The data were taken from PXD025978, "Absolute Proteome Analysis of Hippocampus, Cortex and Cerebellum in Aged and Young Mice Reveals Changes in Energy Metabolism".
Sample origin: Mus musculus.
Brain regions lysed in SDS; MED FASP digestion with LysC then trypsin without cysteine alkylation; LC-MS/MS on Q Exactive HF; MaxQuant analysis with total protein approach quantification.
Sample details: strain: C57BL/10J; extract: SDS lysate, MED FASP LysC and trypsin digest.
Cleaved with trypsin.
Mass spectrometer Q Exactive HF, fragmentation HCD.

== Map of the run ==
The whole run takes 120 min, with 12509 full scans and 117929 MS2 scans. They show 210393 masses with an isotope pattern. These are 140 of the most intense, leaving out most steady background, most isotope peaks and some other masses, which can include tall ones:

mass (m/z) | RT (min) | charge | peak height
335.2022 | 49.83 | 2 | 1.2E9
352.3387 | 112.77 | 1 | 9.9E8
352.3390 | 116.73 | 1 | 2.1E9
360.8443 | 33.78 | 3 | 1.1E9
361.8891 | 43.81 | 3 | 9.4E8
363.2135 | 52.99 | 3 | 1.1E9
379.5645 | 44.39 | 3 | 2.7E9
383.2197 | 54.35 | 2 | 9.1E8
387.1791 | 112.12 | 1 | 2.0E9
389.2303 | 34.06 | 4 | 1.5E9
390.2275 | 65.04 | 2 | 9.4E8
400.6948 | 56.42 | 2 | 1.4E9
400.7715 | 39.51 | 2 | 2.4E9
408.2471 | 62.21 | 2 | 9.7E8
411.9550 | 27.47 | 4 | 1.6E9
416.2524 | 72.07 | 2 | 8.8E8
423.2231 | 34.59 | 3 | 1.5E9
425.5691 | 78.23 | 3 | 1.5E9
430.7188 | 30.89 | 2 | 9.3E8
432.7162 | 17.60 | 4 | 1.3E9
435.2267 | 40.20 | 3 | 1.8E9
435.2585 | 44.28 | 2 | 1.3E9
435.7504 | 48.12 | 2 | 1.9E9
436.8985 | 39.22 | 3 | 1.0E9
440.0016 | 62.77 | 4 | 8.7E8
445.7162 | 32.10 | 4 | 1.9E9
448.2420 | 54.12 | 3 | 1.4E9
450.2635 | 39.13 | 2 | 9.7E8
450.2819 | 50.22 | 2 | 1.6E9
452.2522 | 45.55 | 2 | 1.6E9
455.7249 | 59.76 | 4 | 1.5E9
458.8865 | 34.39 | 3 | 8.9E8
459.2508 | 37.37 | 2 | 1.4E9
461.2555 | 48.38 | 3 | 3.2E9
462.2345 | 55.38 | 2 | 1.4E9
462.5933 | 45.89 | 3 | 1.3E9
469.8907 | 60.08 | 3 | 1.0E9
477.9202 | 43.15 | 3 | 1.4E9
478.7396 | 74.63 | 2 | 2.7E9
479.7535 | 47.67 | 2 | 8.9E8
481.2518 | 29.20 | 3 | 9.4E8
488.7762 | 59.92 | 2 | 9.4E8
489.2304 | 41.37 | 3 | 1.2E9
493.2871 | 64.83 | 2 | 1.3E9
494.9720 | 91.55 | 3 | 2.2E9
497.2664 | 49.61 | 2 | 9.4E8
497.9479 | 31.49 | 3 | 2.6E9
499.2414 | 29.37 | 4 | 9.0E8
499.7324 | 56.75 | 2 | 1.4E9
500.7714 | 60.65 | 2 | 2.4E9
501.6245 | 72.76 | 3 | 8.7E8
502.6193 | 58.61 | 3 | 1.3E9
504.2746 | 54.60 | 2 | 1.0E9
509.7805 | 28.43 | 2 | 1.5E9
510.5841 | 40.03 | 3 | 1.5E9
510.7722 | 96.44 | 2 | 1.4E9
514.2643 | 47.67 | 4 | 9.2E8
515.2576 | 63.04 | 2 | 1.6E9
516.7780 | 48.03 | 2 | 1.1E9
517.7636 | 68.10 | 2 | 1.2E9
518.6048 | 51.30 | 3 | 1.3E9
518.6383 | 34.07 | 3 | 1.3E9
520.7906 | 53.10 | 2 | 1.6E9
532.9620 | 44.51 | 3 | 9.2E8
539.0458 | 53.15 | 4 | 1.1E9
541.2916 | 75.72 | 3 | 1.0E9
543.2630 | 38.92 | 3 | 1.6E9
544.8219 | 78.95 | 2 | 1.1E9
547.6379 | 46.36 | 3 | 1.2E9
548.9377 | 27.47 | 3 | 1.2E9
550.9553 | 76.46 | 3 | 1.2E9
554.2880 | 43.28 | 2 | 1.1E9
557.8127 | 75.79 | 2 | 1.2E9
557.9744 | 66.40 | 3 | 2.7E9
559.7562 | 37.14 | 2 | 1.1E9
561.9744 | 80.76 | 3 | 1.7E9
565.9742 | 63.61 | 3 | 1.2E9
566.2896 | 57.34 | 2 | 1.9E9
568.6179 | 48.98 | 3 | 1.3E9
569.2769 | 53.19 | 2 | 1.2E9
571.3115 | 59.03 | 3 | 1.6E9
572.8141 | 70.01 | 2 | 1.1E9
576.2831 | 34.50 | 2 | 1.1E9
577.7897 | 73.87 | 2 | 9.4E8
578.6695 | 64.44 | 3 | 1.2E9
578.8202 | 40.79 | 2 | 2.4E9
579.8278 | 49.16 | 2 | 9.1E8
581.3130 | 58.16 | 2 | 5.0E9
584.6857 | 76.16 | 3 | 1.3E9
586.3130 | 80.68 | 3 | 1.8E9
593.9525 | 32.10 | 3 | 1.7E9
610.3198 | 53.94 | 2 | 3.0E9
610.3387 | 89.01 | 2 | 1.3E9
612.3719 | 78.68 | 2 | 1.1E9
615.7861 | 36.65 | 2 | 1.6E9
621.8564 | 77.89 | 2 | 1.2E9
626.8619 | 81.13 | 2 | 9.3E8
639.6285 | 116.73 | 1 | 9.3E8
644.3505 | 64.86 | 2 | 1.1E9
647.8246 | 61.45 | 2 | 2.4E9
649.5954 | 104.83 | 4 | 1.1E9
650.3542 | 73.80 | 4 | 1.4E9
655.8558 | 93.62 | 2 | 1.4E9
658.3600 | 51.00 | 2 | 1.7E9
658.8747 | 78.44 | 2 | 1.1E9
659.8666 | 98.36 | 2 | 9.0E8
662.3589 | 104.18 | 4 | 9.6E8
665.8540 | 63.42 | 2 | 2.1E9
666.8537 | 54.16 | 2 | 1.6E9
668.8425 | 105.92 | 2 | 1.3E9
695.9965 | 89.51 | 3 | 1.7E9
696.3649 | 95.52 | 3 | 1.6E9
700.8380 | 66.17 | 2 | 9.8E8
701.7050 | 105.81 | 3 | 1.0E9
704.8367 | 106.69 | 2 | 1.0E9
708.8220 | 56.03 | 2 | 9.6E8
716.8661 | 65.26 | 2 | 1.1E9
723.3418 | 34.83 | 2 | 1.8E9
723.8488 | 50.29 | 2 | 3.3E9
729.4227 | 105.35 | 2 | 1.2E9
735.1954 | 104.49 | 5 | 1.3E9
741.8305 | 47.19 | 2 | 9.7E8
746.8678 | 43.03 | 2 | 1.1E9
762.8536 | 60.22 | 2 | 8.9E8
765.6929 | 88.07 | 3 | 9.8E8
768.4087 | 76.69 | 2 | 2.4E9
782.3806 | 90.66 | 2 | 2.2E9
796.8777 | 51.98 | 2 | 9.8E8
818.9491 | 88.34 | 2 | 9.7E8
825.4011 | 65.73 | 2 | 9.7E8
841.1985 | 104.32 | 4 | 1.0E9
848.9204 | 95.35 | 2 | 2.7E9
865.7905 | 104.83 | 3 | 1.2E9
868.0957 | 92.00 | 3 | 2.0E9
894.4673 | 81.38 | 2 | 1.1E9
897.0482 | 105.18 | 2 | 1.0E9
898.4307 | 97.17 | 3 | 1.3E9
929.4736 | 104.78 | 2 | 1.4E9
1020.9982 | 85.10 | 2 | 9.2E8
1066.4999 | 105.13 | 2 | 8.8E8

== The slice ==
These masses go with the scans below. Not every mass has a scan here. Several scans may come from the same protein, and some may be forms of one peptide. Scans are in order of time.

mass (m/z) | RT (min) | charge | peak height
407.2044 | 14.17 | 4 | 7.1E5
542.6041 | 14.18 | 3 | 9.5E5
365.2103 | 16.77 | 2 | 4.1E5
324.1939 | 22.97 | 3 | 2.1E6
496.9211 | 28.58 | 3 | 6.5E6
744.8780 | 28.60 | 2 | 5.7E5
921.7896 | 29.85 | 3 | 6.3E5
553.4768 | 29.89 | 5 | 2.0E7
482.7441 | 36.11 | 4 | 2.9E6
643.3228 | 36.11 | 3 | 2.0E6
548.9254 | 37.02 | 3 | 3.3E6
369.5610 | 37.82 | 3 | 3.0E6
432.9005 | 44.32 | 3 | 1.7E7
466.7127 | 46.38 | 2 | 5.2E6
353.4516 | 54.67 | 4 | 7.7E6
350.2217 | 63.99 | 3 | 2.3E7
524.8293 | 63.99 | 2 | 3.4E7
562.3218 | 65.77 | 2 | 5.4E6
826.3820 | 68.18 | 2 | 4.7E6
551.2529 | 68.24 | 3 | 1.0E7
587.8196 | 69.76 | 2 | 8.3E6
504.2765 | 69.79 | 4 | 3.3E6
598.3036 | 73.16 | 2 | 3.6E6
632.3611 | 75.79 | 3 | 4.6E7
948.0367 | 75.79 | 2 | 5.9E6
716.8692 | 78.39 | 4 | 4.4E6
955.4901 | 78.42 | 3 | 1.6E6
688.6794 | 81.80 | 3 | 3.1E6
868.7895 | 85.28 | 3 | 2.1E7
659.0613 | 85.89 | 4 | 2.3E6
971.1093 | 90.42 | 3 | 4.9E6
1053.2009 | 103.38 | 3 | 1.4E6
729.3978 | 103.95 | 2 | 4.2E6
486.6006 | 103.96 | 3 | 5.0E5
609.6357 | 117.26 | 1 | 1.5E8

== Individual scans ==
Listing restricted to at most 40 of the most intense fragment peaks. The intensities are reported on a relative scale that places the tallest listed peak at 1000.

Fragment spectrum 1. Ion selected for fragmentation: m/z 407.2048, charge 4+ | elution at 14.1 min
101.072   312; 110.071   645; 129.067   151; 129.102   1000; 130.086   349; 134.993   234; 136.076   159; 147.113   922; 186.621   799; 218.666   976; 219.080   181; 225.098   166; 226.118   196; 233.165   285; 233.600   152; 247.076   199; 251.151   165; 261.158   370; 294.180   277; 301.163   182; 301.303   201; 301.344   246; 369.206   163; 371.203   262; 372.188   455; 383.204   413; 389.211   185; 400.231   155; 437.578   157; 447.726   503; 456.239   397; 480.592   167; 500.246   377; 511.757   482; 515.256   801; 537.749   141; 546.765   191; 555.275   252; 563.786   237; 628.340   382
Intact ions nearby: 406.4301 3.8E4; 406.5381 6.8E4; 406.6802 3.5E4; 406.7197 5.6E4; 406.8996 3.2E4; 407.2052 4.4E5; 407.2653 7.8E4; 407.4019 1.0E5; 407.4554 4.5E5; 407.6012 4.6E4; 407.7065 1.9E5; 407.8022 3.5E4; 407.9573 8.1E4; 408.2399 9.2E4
Fragment assignments: 101.072: Q immonium; 110.071: H immonium; 129.102: y1-18; 130.086: y1-17; 147.113: y1; 251.151: int. LH; 261.158: y2; 301.163: b3; 371.203: y3-18; 372.188: y3-17; 383.204: b7^2; 389.211: y3; 400.231: b4; 447.726: b8^2; 500.246: y4-17; 511.757: b9^2; 515.256: b5; 546.765: b10-17^2; 555.275: b10^2; 628.340: b6
Match: SRGVDLHEQSQQNK [very strong, 99%]

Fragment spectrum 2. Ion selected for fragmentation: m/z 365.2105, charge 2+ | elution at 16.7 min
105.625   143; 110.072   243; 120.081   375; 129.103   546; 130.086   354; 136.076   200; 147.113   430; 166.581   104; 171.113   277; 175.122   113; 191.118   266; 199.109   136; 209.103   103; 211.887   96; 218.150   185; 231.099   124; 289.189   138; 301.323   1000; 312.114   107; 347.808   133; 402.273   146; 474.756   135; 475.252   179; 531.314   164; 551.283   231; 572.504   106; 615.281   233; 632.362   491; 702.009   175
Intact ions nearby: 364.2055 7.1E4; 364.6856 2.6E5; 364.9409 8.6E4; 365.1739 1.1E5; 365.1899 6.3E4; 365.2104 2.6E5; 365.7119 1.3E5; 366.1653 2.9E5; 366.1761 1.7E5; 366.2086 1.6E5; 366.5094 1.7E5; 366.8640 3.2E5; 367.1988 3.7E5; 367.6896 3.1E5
Fragment assignments: 129.103: y1-18; 130.086: y1-17; 147.113: y1; 171.113: a2; 199.109: b2; 218.150: y2; 289.189: y3; 402.273: y4; 531.314: y5; 632.362: y6
Match: PTELAAK [very strong, 99%]

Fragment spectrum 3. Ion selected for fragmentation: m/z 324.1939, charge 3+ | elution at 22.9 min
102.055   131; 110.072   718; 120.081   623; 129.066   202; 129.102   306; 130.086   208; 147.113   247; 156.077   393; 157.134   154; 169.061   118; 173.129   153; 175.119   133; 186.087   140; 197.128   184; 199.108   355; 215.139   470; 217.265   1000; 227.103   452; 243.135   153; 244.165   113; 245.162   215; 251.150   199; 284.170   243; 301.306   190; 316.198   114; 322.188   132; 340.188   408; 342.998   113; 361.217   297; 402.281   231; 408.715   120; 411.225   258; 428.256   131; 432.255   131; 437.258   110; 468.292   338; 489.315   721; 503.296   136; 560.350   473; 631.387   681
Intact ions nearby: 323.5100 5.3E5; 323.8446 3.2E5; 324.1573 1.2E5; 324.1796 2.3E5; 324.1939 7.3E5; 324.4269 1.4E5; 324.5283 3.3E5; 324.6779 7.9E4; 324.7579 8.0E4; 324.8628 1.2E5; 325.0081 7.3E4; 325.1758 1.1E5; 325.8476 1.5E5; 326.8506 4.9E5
Fragment assignments: 102.055: E immonium; 129.102: y1-18; 130.086: y1-17; 147.113: y1; 199.108: a2; 215.139: int. EL-28; 227.103: b2; 243.135: int. EL; 245.162: y4^2; 316.198: y6^2; 340.188: b3; 402.281: y3; 411.225: b4; 428.256: y8-18^2; 437.258: y8^2; 489.315: y4; 560.350: y5; 631.387: y6
Match: PELAASVRK [very strong, 99%]

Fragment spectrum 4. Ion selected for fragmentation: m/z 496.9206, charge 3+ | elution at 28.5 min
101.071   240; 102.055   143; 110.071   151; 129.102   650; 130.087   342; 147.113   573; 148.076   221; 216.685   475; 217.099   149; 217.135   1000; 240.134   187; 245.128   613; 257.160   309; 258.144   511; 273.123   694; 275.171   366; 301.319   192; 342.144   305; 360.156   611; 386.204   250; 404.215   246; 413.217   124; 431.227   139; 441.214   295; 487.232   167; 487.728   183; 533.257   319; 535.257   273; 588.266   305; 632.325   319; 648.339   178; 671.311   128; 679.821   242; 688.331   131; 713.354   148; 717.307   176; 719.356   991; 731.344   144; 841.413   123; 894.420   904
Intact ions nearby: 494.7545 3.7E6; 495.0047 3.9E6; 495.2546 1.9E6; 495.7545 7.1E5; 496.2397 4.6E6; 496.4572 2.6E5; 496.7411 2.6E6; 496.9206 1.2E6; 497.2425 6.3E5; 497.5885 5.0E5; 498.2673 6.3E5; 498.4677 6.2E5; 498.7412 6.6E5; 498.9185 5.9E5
Fragment assignments: 101.071: Q immonium; 102.055: E immonium; 129.102: y1-18; 130.087: y1-17; 147.113: y1; 258.144: y2-18; 386.204: y3-18; 404.215: y3; 535.257: y4; 648.339: y5; 679.821: y11-17^2; 688.331: y11^2; 713.354: b6; 841.413: b7
Match: IEREGQQLMQEK [strong, 85%] / IEREGQQLMEQK [very weak, 10%]
These differ by one swap of neighbours.

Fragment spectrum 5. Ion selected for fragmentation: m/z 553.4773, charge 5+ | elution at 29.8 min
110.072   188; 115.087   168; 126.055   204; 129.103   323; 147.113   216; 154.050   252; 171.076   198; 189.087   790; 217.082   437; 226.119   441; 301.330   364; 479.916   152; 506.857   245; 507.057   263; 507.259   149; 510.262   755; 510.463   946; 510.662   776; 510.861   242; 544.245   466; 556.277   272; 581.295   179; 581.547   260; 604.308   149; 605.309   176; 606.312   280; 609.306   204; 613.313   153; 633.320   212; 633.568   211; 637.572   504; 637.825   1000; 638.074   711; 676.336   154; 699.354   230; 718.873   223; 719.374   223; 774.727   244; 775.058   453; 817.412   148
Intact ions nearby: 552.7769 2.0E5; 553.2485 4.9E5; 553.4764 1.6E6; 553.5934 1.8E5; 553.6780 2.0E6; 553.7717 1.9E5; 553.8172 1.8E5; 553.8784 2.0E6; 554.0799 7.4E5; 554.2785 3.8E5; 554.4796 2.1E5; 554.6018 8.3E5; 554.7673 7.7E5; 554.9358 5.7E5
Fragment assignments: 110.072: H immonium; 129.103: y1-18; 147.113: y1; 189.087: a2; 217.082: b2; 510.262: y24^5; 510.463: y24^5 isotope; 510.662: y24^5 2nd isotope; 510.861: y24^5 3rd isotope; 556.277: y9^2; 604.308: y5; 774.727: y22^3; 775.058: y22^3 isotope; 817.412: y23^3
Match: SEPQNLGGAAGRSRGVDLHEQSQQNK [weak, 60%] / something else [weak, 40%]

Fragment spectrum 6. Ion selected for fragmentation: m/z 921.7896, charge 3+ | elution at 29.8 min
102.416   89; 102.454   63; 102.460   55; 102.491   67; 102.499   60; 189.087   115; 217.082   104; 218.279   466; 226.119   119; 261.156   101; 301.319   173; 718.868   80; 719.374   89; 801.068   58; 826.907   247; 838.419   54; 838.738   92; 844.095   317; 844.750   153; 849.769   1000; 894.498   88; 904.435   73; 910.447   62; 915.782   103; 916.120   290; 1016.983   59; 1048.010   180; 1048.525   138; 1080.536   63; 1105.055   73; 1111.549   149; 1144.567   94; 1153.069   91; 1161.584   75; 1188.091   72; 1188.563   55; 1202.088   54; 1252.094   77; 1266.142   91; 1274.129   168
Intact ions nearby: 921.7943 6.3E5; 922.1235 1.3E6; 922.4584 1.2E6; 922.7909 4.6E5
Fragment assignments: 189.087: a2; 217.082: b2; 261.156: y2; 826.907: b17^2; 915.782: parent-18^3; 916.120: parent-17^3; 1048.010: y20^2; 1080.536: b21^2; 1111.549: y9; 1153.069: y22-17^2; 1161.584: y22^2; 1188.091: b23^2; 1252.094: b24^2; 1274.129: y24^2
Match: SEPQNLGGAAGRSRGVDLHEQSQQNK [strong, 90%]

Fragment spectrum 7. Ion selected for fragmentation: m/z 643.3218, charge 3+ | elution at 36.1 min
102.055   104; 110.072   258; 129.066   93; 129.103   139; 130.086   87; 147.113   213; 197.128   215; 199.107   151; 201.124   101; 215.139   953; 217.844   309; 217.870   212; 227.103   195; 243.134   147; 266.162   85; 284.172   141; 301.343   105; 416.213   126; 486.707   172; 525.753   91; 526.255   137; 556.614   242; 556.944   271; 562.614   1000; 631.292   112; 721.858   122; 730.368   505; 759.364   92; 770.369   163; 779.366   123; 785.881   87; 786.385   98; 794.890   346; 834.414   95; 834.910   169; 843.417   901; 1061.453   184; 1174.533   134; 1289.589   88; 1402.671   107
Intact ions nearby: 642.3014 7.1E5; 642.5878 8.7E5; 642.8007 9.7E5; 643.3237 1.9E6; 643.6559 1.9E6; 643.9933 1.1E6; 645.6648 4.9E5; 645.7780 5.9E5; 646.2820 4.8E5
Fragment assignments: 102.055: a1; 110.072: H immonium; 129.103: y1-18; 130.086: y1-17; 147.113: y1; 199.107: int. PE-28; 215.139: a2; 227.103: int. PE; 243.134: b2; 266.162: y2-18; 284.172: y2; 562.614: y14^3; 721.858: y12-17^2; 730.368: y12^2; 785.881: y13-18^2; 786.385: y13-17^2; 794.890: y13^2; 834.414: y14-18^2; 834.910: y14-17^2; 843.417: y14^2; 1402.671: b12
Match: EIPETTRTSQMQELHK [strong, 90%]

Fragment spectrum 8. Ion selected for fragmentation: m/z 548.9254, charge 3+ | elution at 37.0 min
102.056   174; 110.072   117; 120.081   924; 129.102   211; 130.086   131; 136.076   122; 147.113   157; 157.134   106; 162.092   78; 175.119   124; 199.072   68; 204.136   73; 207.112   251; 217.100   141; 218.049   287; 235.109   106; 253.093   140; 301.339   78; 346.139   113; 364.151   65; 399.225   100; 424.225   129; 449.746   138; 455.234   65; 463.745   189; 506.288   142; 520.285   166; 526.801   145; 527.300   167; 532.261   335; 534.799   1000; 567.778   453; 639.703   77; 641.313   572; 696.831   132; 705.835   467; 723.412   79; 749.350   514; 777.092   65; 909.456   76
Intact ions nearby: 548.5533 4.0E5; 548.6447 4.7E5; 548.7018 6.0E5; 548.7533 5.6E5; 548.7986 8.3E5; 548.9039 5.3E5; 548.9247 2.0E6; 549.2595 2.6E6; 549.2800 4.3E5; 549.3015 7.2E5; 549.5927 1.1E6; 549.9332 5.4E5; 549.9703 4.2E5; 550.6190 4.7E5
Fragment assignments: 102.056: E immonium; 120.081: F immonium; 175.119: y1; 207.112: a2; 217.100: b2-18; 235.109: b2; 346.139: b3-18; 364.151: b3; 424.225: y8^2; 532.261: y10^2; 567.778: y11^2; 641.313: y12^2; 696.831: y13-18^2; 705.835: y13^2; 749.350: y14^2
Match: FSEFASETGTAGRER [very strong, 99%]

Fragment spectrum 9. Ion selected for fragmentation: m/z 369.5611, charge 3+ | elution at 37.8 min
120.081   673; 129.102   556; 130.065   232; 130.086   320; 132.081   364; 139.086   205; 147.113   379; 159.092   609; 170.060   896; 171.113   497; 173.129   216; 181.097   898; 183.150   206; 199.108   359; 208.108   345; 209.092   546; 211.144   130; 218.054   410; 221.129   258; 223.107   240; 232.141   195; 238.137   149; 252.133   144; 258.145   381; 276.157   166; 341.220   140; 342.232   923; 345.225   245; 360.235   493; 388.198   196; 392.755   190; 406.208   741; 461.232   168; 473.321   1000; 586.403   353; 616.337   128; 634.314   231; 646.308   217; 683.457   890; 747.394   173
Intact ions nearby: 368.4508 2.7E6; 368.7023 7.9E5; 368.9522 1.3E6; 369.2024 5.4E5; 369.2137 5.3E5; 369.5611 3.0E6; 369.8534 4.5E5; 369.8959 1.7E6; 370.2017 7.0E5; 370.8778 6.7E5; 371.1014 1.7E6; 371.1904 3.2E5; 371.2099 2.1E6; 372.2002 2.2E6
Fragment assignments: 129.102: y1-18; 130.086: y1-17; 147.113: y1; 171.113: int. LG; 181.097: int. PT-18; 183.150: int. PL-28; 199.108: int. PT; 208.108: b2-18; 209.092: b2-17; 211.144: int. PL; 342.232: y6^2; 360.235: y3; 392.755: y7^2; 406.208: b4-18; 473.321: y4; 586.403: y5; 683.457: y6
Match: QPPTPLLGRK [very strong, 99%]

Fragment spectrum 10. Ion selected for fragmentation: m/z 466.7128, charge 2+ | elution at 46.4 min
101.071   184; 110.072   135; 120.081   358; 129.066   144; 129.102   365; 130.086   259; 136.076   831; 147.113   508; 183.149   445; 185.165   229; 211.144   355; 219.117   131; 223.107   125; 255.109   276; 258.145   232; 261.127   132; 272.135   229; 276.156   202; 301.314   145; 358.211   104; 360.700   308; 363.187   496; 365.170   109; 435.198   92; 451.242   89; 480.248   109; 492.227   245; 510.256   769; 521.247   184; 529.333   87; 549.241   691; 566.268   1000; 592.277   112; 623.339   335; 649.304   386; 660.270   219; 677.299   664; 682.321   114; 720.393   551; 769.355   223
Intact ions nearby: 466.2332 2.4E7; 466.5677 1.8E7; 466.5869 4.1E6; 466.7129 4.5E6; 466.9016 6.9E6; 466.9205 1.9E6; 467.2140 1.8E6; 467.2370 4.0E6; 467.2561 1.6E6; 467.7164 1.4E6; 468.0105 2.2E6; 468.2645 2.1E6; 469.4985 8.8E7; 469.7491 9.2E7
Fragment assignments: 120.081: F immonium; 129.102: y1-18; 130.086: y1-17; 136.076: Y immonium; 147.113: y1; 223.107: a2; 258.145: y2-18; 276.156: y2; 480.248: y4; 682.321: y6; 769.355: y7
Match: YSCVFGEK [very strong, 99%]
Probable second peptide in the scan: DRYGGQPLFSEK (3+, m/z 466.23): 272.135: b2; 363.187: y3; 435.198: b3; 510.256: y4; 549.241: b5; 623.339: y5; 677.299: b6; 720.393: y6

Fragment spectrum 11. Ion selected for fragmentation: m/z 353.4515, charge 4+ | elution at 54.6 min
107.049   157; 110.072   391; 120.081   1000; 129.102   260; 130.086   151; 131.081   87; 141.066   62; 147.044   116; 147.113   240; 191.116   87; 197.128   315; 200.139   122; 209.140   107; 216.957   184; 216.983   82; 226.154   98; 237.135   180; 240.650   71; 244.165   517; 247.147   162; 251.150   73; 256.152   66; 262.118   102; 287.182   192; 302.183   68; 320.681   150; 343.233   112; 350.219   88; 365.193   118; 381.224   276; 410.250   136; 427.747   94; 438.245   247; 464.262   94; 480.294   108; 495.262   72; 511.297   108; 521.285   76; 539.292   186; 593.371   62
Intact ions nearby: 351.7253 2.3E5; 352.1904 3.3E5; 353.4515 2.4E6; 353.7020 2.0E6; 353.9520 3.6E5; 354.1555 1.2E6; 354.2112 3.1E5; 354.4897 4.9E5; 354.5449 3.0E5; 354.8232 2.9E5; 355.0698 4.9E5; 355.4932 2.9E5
Fragment assignments: 110.072: H immonium; 120.081: F immonium; 129.102: y1-18; 130.086: y1-17; 147.113: y1; 191.116: b3-18^2; 197.128: int. VP; 209.140: int. HV-28; 226.154: y2-18; 237.135: int. HV; 240.650: y4^2; 244.165: y2; 251.150: int. IH; 262.118: int. FN; 343.233: y3; 350.219: int. IHV; 365.193: int. NIH; 381.224: b3-18; 427.747: y7^2; 438.245: b4-18; 464.262: int. NIHV; 480.294: y4; 539.292: b5-18; 593.371: y5
Match: ELRGTFNIHVPK [very strong, 99%]

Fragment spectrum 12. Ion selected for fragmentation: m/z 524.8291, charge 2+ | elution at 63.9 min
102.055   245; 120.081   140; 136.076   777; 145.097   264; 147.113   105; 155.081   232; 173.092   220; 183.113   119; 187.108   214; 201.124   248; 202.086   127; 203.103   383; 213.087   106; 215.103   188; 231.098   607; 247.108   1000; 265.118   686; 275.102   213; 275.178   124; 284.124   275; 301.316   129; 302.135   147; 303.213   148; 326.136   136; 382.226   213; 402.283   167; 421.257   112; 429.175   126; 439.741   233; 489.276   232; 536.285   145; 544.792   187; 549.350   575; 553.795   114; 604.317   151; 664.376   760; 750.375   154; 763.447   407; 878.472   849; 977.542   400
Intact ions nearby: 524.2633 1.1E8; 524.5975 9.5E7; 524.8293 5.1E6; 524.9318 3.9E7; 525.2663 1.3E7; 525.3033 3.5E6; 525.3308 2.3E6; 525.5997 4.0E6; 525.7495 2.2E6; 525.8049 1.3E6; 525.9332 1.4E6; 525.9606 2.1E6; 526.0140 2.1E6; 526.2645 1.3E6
Fragment assignments: 120.081: F immonium; 147.113: y1; 275.178: y4^2; 549.350: y4
Match: SSLVLRFVK [moderate, 75%] / something else [very weak, 25%]
Probable second peptide in the scan: EYATEVDVDFVRK (3+, m/z 524.26): 303.213: y2; 402.283: y3; 664.376: y5; 763.447: y6; 878.472: y7; 977.542: y8

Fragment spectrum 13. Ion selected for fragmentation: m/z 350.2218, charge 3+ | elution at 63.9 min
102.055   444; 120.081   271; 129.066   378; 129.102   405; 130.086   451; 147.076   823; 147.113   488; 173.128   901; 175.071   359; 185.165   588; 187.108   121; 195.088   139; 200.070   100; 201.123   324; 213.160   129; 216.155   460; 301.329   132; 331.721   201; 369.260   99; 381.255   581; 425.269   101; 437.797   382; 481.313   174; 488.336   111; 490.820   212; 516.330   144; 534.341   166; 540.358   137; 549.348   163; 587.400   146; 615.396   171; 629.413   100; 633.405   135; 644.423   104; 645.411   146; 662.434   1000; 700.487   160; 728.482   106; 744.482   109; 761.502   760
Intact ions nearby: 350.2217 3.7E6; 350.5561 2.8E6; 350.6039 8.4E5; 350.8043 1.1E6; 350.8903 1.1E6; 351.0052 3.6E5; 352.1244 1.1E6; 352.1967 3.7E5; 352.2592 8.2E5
Fragment assignments: 120.081: F immonium; 129.102: y1-18; 130.086: y1-17; 147.076: a2; 147.113: y1; 173.128: int. SL-28; 175.071: b2; 185.165: int. LV-28; 201.123: int. SL; 213.160: int. LV; 331.721: y5^2; 369.260: int. VLR; 381.255: y6^2; 437.797: y7^2; 481.313: y8^2; 516.330: int. VLRF; 549.348: y4; 645.411: y5-17; 662.434: y5; 744.482: y6-17; 761.502: y6
Match: SSLVLRFVK [very strong, 99%]

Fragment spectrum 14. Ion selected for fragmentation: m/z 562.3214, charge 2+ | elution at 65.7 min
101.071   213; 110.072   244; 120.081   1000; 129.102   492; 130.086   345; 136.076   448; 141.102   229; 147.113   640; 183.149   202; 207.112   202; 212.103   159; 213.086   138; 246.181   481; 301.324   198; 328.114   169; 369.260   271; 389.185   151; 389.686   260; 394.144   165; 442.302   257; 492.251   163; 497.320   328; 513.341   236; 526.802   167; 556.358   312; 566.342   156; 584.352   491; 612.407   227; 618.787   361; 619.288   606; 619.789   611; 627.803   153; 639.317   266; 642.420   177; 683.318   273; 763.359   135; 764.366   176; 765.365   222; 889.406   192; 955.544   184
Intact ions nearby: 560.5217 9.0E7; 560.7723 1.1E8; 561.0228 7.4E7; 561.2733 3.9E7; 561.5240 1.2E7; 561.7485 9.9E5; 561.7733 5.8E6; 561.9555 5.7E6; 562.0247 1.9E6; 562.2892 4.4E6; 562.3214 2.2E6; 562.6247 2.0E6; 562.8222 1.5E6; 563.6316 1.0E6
Fragment assignments: 129.102: y1-18; 130.086: y1-17; 141.102: a2; 147.113: y1; 246.181: y2; 328.114: int. PDD; 442.302: y4; 513.341: y5; 526.802: y10^2; 612.407: y6; 955.544: y9
Match: APDDLVAPVVK [very strong, 99%]

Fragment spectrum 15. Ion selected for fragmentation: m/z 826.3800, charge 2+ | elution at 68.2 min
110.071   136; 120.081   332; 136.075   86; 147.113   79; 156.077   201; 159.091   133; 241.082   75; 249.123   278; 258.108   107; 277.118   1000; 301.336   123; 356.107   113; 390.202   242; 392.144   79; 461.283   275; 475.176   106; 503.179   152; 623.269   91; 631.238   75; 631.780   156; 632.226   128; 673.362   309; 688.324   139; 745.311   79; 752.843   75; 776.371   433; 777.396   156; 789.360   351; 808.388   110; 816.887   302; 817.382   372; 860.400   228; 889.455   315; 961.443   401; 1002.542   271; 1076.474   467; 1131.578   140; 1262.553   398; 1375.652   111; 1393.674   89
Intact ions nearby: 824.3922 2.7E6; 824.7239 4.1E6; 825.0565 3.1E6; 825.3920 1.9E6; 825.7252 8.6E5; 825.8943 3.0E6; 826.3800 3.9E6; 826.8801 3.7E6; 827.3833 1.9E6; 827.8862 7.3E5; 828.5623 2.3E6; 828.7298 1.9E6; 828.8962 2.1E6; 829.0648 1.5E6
Fragment assignments: 110.071: H immonium; 120.081: F immonium; 136.075: Y immonium; 156.077: y1; 159.091: W immonium; 249.123: a2; 258.108: int. QE; 277.118: b2; 390.202: b3; 623.269: y10-17^2; 631.780: y10^2; 688.324: y11^2; 752.843: y12^2; 789.360: y6; 860.400: y7; 961.443: y8; 1076.474: y9; 1262.553: y10
Match: FEIWDTAGQERYH [very strong, 99%]

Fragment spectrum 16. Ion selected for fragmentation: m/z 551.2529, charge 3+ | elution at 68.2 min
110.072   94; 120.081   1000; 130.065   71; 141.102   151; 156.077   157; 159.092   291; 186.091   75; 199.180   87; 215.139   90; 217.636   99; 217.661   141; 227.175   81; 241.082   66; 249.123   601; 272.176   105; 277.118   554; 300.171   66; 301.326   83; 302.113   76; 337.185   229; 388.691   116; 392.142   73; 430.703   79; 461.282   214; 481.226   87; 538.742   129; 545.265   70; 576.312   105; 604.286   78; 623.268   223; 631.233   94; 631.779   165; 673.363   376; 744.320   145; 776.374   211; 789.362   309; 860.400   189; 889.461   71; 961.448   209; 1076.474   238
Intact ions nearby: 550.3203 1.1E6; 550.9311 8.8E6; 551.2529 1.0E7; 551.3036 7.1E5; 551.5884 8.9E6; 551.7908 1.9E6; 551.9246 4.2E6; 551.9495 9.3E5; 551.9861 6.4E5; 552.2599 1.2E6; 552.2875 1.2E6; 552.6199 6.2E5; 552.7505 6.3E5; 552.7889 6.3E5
The same neutral mass as scan 15, at another charge and at about the same time. Recurring here: scan 15's b2, y1, y6, y7, y8, y9 and y10^2.
Fragment assignments: 110.072: H immonium; 120.081: F immonium; 156.077: y1; 159.092: W immonium; 249.123: a2; 272.176: int. IW-28; 277.118: b2; 300.171: int. IW; 302.113: int. WD; 430.703: y7^2; 481.226: y8^2; 538.742: y9^2; 604.286: y4; 623.268: y10-17^2; 631.779: y10^2; 789.362: y6; 860.400: y7; 961.448: y8; 1076.474: y9
Match: FEIWDTAGQERYH [very strong, 99%]

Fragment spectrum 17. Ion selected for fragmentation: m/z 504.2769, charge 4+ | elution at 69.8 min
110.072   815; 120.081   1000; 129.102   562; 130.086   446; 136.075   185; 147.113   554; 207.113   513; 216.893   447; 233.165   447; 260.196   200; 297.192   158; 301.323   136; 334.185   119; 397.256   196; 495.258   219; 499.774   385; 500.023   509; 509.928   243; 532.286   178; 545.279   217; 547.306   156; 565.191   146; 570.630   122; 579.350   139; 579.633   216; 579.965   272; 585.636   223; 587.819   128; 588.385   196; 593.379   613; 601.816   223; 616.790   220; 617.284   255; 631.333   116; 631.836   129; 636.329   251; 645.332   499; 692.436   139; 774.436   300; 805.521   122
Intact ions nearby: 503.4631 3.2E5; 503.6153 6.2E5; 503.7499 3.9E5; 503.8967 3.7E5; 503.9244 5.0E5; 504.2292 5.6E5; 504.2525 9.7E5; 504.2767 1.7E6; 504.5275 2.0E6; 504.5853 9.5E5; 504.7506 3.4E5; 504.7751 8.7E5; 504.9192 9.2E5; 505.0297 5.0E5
Fragment assignments: 110.072: H immonium; 120.081: F immonium; 129.102: y1-18; 130.086: y1-17; 147.113: y1; 260.196: y2; 499.774: parent-18^4; 500.023: parent-17^4; 509.928: b13^3; 545.279: b9^2; 585.636: b15^3; 601.816: b10^2; 636.329: b11-18^2; 645.332: b11^2
Match: DRDRFQLGTLSHTLNIK [strong, 90%]

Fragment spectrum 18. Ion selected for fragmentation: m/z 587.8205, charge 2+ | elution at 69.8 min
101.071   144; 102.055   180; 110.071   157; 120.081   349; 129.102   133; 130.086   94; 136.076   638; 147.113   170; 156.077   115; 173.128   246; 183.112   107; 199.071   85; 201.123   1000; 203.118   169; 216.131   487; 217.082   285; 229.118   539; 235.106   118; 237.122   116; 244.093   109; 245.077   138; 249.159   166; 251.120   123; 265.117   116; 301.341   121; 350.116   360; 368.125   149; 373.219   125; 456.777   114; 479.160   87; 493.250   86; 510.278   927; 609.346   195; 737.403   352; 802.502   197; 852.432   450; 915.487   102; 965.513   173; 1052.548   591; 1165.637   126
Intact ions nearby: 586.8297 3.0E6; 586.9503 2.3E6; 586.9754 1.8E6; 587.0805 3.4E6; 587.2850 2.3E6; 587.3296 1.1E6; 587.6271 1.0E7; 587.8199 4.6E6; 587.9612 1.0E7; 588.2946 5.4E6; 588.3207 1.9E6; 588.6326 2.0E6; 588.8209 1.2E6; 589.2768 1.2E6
Fragment assignments: 101.071: Q immonium; 102.055: E immonium; 129.102: y1-18; 130.086: y1-17; 147.113: y1; 217.082: a2; 245.077: b2; 456.777: y8-18^2; 802.502: y7
Match: DEQSTLQLLK [strong, 90%]

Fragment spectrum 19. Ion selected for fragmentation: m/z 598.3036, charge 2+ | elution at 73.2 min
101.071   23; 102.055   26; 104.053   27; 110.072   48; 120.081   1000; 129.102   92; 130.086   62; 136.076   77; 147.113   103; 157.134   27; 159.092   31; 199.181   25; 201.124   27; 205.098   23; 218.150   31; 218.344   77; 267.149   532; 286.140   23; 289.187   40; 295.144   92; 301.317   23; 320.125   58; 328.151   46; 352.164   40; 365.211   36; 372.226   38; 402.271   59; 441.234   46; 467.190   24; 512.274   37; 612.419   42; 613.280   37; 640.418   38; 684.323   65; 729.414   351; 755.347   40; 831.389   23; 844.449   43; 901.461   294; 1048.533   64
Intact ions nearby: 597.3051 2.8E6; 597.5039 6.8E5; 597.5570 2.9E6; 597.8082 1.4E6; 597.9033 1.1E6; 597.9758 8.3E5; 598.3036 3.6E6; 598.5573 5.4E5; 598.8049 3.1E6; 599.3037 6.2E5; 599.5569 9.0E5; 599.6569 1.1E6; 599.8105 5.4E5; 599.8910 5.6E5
Against scan 2, this peptide measures about 466.19 Da heavier. Shared peaks include scan 2's y1, y2, y3 and y4.
Fragment assignments: 102.055: E immonium; 120.081: F immonium; 129.102: y1-18; 130.086: y1-17; 147.113: y1; 201.124: y2-17; 205.098: int. FG; 218.150: y2; 267.149: a2; 289.187: y3; 295.144: b2; 320.125: int. FGD; 328.151: int. PTE; 352.164: b3; 365.211: y7^2; 402.271: y4; 441.234: int. PTEL; 467.190: b4; 512.274: int. PTELA; 729.414: y7; 844.449: y8; 901.461: y9; 1048.533: y10
Match: FFGDPTELAAK [very strong, 99%]

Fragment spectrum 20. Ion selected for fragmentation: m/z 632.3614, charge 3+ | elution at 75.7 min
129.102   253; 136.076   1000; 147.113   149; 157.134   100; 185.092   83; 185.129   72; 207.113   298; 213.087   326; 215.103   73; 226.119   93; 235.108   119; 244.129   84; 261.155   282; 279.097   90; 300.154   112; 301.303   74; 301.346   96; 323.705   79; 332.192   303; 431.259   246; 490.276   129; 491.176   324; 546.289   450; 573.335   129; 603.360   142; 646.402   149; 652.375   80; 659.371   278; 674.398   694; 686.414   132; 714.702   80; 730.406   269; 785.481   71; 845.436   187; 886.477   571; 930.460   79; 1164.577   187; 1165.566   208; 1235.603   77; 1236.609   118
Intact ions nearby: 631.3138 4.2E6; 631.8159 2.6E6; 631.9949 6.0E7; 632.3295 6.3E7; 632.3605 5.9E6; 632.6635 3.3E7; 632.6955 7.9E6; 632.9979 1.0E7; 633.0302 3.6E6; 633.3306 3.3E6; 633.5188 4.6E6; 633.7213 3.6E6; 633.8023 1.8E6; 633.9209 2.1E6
Fragment assignments: 129.102: y1-18; 147.113: y1; 244.129: y2-17; 261.155: y2; 573.335: y6; 686.414: y7; 785.481: y8
Match: ELQRQASPSIVIALAGNK [strong, 90%]
Probable second peptide in the scan: AYVRLAPDYDALDVANK (3+, m/z 632.00): 235.108: b2; 332.192: y3; 431.259: y4; 490.276: b4; 546.289: y5; 603.360: b5; 659.371: y6; 674.398: b6; 730.406: y7; 845.436: y8; 886.477: b8; 1235.603: b11

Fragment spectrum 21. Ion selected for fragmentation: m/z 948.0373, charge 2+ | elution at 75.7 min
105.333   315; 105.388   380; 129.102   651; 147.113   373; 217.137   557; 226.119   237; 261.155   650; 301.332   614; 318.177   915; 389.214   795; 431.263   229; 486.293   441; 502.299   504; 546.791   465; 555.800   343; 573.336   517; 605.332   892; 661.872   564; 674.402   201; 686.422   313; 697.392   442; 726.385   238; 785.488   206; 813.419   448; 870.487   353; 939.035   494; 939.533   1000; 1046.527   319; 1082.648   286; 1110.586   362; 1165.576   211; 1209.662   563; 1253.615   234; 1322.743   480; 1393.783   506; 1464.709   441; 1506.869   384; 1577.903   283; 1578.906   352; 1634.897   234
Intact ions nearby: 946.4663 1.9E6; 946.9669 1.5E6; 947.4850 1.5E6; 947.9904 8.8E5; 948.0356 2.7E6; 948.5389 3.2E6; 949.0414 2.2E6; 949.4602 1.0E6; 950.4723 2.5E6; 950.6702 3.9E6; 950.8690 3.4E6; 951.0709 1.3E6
The same neutral mass as scan 20, in a different charge state and at about the same time. Recurring here: scan 20's y1, y2, y6, y7 and y8.
Fragment assignments: 129.102: y1-18; 147.113: y1; 261.155: y2; 318.177: y3; 389.214: y4; 502.299: y5; 546.791: b10-18^2; 555.800: b10^2; 573.336: y6; 605.332: b11^2; 661.872: b12^2; 686.422: y7; 697.392: b13^2; 726.385: b6; 785.488: y8; 813.419: b7; 939.035: parent-18^2; 939.533: parent-17^2; 1082.648: y11; 1110.586: b10; 1209.662: b11; 1322.743: b12; 1393.783: b13; 1506.869: b14; 1577.903: b15; 1578.906: b15 isotope
Match: ELQRQASPSIVIALAGNK [very strong, 98%]

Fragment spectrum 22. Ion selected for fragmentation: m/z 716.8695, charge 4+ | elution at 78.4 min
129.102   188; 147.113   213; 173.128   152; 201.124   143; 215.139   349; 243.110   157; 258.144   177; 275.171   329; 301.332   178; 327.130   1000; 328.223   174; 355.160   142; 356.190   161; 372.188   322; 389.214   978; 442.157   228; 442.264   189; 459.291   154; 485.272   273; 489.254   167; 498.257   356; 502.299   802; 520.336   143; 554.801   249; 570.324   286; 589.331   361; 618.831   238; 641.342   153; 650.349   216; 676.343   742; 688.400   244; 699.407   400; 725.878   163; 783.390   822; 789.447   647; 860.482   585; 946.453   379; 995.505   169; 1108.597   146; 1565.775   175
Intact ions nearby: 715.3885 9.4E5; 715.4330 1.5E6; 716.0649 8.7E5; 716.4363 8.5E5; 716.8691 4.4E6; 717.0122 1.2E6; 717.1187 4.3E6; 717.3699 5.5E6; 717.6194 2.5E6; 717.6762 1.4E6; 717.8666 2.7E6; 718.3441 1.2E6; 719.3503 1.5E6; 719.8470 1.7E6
Fragment assignments: 129.102: y1-18; 147.113: y1; 173.128: int. TV-28; 201.124: int. TV; 327.130: int. DPGG; 489.254: b8-18^2; 498.257: b8^2; 520.336: b4; 554.801: b9^2; 589.331: y5; 618.831: b10^2; 641.342: y13-18^2; 650.349: y13^2; 676.343: b11^2; 688.400: y6; 725.878: b12^2; 783.390: b13^2; 789.447: y7; 860.482: y8; 946.453: b17^2; 995.505: b8; 1108.597: b9; 1565.775: b13
Match: RLLHMESQLQDVDPGGDLATVNSQLK [strong, 95%]

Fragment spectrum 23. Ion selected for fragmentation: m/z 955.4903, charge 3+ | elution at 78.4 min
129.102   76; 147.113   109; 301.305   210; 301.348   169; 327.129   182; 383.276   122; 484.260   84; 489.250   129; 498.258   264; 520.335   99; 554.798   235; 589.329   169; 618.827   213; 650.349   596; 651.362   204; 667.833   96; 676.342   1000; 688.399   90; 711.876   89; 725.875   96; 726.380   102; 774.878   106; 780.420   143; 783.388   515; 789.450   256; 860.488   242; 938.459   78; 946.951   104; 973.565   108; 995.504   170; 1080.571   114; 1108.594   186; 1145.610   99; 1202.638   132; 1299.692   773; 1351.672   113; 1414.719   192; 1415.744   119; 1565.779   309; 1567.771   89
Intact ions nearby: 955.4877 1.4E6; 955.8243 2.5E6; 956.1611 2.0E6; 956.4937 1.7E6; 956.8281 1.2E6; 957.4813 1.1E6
Same neutral mass as scan 22, in a different charge state and at about the same time. Shared peaks include scan 22's b13, b13^2, y1, y5, y6, y7, y8 and y13^2.
Fragment assignments: 129.102: y1-18; 147.113: y1; 327.129: int. DPGG; 383.276: b3; 489.250: b8-18^2; 498.258: b8^2; 520.335: b4; 554.798: b9^2; 589.329: y5; 618.827: b10^2; 650.349: y13^2; 667.833: b11-17^2; 676.342: b11^2; 688.399: y6; 725.875: b12^2; 726.380: b12^2 isotope; 774.878: b13-17^2; 780.420: b6; 783.388: b13^2; 789.450: y7; 860.488: y8; 973.565: y9; 995.504: b8; 1108.594: b9; 1145.610: y11; 1202.638: y12; 1299.692: y13; 1351.672: b11; 1414.719: y14; 1565.779: b13
Match: RLLHMESQLQDVDPGGDLATVNSQLK [very strong, 99%]

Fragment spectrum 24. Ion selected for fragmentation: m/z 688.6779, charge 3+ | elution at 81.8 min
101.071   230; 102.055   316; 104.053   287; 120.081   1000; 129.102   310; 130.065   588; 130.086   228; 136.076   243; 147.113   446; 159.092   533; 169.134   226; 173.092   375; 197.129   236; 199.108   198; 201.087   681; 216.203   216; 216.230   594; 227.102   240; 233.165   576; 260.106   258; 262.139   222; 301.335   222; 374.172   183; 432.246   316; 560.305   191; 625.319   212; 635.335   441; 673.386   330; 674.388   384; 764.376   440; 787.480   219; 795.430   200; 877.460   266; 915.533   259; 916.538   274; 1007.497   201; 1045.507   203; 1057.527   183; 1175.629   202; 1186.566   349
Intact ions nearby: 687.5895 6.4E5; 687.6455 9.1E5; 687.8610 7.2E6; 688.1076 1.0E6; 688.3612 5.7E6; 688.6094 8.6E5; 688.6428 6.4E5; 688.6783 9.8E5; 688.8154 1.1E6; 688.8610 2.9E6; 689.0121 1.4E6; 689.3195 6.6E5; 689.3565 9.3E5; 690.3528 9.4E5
Fragment assignments: 101.071: Q immonium; 102.055: E immonium; 129.102: y1-18; 130.086: y1-17; 147.113: y1; 159.092: W immonium; 635.335: y6; 764.376: y7; 877.460: y8; 1057.527: b9; 1186.566: b10
Match: LGEIRQCWAELESTTQAK via the M+1 peak [strong, 90%]

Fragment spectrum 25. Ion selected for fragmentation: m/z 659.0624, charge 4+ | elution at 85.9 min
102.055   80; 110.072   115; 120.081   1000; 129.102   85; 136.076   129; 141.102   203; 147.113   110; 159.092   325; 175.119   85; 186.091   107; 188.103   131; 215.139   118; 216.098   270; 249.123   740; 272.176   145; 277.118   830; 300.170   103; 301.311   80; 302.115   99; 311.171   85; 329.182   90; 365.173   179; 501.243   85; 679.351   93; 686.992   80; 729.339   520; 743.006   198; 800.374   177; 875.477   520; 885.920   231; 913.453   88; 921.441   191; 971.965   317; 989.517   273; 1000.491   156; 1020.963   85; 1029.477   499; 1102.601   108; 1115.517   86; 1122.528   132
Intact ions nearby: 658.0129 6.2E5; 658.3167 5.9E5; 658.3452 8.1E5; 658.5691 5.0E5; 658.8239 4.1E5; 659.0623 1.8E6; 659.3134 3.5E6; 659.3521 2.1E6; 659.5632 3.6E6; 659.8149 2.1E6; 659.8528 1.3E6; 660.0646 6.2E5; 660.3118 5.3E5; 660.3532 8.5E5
Relative to scan 16, the neutral mass is about 981.48 Da heavier. Shared peaks include that scan's b2. Moved by the same mass, divided by the ion's charge: that scan's y7^2 to 921.441 (y15^2 here), y8^2 to 971.965 (y16^2 here), y9^2 to 1029.477 (y17^2 here).
Fragment assignments: 102.055: E immonium; 110.072: H immonium; 120.081: F immonium; 136.076: Y immonium; 159.092: W immonium; 175.119: y1; 249.123: a2; 272.176: int. IW-28; 277.118: b2; 300.170: int. IW; 302.115: int. WD; 365.173: y5^2; 501.243: y3; 729.339: y5; 800.374: y6; 885.920: y14^2; 913.453: y7; 921.441: y15^2; 971.965: y16^2; 1000.491: y8; 1020.963: y17-17^2; 1029.477: y17^2
Match: FEIWDTAGQERYHSLAPMYYR [very strong, 99%]
Probable second peptide in the scan: NTLNPVWQAFK (2+, m/z 659.35): 147.113: y1; 216.098: b2; 329.182: b3; 679.351: y5; 875.477: y7; 989.517: y8; 1102.601: y9

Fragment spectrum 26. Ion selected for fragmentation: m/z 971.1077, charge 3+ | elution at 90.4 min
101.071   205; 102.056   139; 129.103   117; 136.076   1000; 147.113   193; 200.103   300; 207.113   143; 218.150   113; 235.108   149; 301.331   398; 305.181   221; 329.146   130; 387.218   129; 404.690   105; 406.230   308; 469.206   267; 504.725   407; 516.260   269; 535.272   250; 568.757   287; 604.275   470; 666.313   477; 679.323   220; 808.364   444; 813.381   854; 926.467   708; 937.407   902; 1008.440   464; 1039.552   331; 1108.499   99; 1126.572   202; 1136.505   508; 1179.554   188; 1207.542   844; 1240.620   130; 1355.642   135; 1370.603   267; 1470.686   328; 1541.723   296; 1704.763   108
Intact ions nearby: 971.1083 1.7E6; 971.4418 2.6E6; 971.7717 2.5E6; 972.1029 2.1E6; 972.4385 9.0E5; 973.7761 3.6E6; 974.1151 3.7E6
Fragment assignments: 101.071: Q immonium; 102.056: E immonium; 129.103: y1-18; 136.076: Y immonium; 147.113: y1; 200.103: int. AQ; 207.113: int. AY-28; 218.150: y2; 235.108: int. AY; 305.181: y3; 329.146: int. EAQ; 387.218: b3; 404.690: b6^2; 406.230: y4; 469.206: b7^2; 504.725: b8^2; 516.260: b4; 535.272: y5; 568.757: b9^2; 604.275: b10^2; 666.313: y6; 679.323: b5; 808.364: b6; 813.381: y7; 926.467: y8; 937.407: b7; 1008.440: b8; 1039.552: y9; 1108.499: y20-17^2; 1126.572: y10; 1136.505: b9; 1207.542: b10; 1240.620: y11; 1355.642: y12; 1370.603: b11; 1470.686: y13; 1541.723: y14; 1704.763: y15
Match: RMVEYEEAQAYADDNSLLFMETSAK [very strong, 99%]

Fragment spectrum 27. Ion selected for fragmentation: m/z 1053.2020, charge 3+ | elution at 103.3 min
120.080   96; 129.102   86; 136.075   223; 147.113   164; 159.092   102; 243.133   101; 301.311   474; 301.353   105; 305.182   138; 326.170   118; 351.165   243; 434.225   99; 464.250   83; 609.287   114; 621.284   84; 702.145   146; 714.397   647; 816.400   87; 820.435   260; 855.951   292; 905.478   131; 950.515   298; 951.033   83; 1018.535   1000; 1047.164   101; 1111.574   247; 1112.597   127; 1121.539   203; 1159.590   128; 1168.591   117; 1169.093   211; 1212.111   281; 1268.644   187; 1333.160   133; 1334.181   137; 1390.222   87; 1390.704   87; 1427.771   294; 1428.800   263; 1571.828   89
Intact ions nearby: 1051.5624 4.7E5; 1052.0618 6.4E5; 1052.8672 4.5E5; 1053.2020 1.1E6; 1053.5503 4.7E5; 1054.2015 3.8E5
Fragment assignments: 129.102: y1-18; 136.075: Y immonium; 147.113: y1; 159.092: W immonium; 243.133: int. LE; 305.182: y3; 326.170: int. PEV; 434.225: y4; 609.287: int. PEVAPD; 621.284: b6; 714.397: y13^2; 820.435: y15^2; 855.951: y16^2; 905.478: y17^2; 1018.535: y19^2; 1111.574: y20^2; 1121.539: b10; 1159.590: y21-18^2; 1168.591: y21^2; 1169.093: y21^2 isotope; 1212.111: y22^2; 1268.644: y23^2; 1333.160: y24^2; 1427.771: y13
Match: ASGYLELSNWPEVAPDPSVRNVEVIESAK via the M+1 peak [strong, 90%]

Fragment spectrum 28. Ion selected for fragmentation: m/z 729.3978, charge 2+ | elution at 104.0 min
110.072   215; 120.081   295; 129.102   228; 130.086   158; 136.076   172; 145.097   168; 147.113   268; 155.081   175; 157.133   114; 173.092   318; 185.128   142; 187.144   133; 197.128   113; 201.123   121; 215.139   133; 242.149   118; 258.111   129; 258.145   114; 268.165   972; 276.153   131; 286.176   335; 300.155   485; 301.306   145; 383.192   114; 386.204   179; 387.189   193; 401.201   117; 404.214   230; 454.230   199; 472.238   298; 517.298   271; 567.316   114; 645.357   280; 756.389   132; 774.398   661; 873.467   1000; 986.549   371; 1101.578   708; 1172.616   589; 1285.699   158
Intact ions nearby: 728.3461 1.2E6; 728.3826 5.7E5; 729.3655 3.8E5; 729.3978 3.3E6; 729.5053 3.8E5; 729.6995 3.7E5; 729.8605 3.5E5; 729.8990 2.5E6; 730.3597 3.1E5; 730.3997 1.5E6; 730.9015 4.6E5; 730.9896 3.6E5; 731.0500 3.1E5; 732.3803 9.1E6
Fragment assignments: 129.102: y1-18; 130.086: y1-17; 145.097: a2; 147.113: y1; 155.081: b2-18; 157.133: int. LA-28; 173.092: b2; 185.128: int. LA; 187.144: int. TL-28; 197.128: int. TL-18; 215.139: int. TL; 242.149: int. QL; 258.145: y2-18; 268.165: b3-18; 276.153: y2; 286.176: b3; 300.155: int. LAD; 386.204: y3-18; 387.189: y3-17; 401.201: int. TLAD; 404.214: y3; 454.230: b5-18; 472.238: b5; 517.298: y4; 567.316: b6-18; 645.357: y5; 756.389: y6-18; 774.398: y6; 873.467: y7; 986.549: y8; 1101.578: y9; 1172.616: y10; 1285.699: y11
Match: ATLADIVEQLQEK [very strong, 99%]

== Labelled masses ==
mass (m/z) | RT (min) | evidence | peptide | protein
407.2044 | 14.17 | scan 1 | SRGVDLHEQSQQNK | Rab5b
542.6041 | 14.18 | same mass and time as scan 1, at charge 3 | SRGVDLHEQSQQNK | Rab5b
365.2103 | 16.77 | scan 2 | PTELAAK | Sptbn4
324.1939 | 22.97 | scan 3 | PELAASVRK | Sptbn4
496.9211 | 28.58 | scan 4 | IEREGQQLMQEK | Sptbn4
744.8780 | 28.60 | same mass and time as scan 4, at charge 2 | IEREGQQLMQEK | Sptbn4
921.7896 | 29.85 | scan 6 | SEPQNLGGAAGRSRGVDLHEQSQQNK | Rab5b
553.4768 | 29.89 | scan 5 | SEPQNLGGAAGRSRGVDLHEQSQQNK (uncertain) | Rab5b, if the peptide is right
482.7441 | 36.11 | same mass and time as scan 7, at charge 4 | EIPETTRTSQMQELHK | Prpf4
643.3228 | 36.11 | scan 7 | EIPETTRTSQMQELHK | Prpf4
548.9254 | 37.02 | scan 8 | FSEFASETGTAGRER | Sptbn4
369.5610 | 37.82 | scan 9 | QPPTPLLGRK | Sptbn4
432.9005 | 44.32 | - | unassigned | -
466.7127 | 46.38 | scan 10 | YSCVFGEK | Emb
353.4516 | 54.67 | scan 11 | ELRGTFNIHVPK | Emb
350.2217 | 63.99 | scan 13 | SSLVLRFVK | Rab5b (or a close relative)
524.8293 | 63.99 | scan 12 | SSLVLRFVK (uncertain) | Rab5b (or a close relative), if the peptide is right
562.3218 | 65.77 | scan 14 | APDDLVAPVVK | Prpf4
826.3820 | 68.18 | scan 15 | FEIWDTAGQERYH | Rab5b (or a close relative)
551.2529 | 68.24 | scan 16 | FEIWDTAGQERYH | Rab5b (or a close relative)
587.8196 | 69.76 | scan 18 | DEQSTLQLLK | Sptbn4
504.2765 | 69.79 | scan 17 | DRDRFQLGTLSHTLNIK | Ap3b1
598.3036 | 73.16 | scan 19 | FFGDPTELAAK | Sptbn4
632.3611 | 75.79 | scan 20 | ELQRQASPSIVIALAGNK | Rab5b
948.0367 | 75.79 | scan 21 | ELQRQASPSIVIALAGNK | Rab5b
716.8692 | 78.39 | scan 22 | RLLHMESQLQDVDPGGDLATVNSQLK | Sptbn4
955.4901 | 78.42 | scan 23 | RLLHMESQLQDVDPGGDLATVNSQLK | Sptbn4
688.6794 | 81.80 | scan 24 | LGEIRQCWAELESTTQAK via the M+1 peak | Sptbn4
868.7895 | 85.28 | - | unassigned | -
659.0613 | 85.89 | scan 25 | FEIWDTAGQERYHSLAPMYYR | Rab5b (or a close relative)
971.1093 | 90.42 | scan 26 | RMVEYEEAQAYADDNSLLFMETSAK | Rab5b
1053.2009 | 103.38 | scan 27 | ASGYLELSNWPEVAPDPSVRNVEVIESAK via the M+1 peak | Ap3b1
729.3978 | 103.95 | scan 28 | ATLADIVEQLQEK | Sptbn4
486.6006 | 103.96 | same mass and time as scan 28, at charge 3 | ATLADIVEQLQEK | Sptbn4
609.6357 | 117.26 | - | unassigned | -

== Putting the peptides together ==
- Scans 1, 6, 13, 15, 16, 20, 21, 25 and 26: 7 peptides of Ras-related protein Rab-5B (Rab5b, P61021). These scans cover residues 34-42, 71-91, 117-134, 141-165 and 184-209 of its 215 residues. 3 of the peptides could also come from a close relative. Scans 5 and 12 may belong here too.
- Scans 2, 3, 4, 8, 9, 18, 19, 22, 23, 24 and 28: 10 peptides of Spectrin beta chain (Sptbn4, Q8VIE5). These scans cover residues 1359-1379, 1381-1398, 1421-1446, 1648-1657, 1765-1779, 2119-2139 and 2317-2329 of its 2561 residues.
- Scans 7 and 14: 2 peptides of U4/U6 small nuclear ribonucleoprotein Prp4 (Prpf4, Q9DAW6). These scans cover residues 15-25 and 200-215 of its 521 residues.
- Scans 10 and 11: 2 peptides of Embigin (Emb, P21995). These scans cover residues 143-162 of its 330 residues.
- Scans 17 and 27: 2 peptides of AP-3 complex subunit beta-1 (Ap3b1, Q9Z1T1). These scans cover residues 614-659 of its 1105 residues.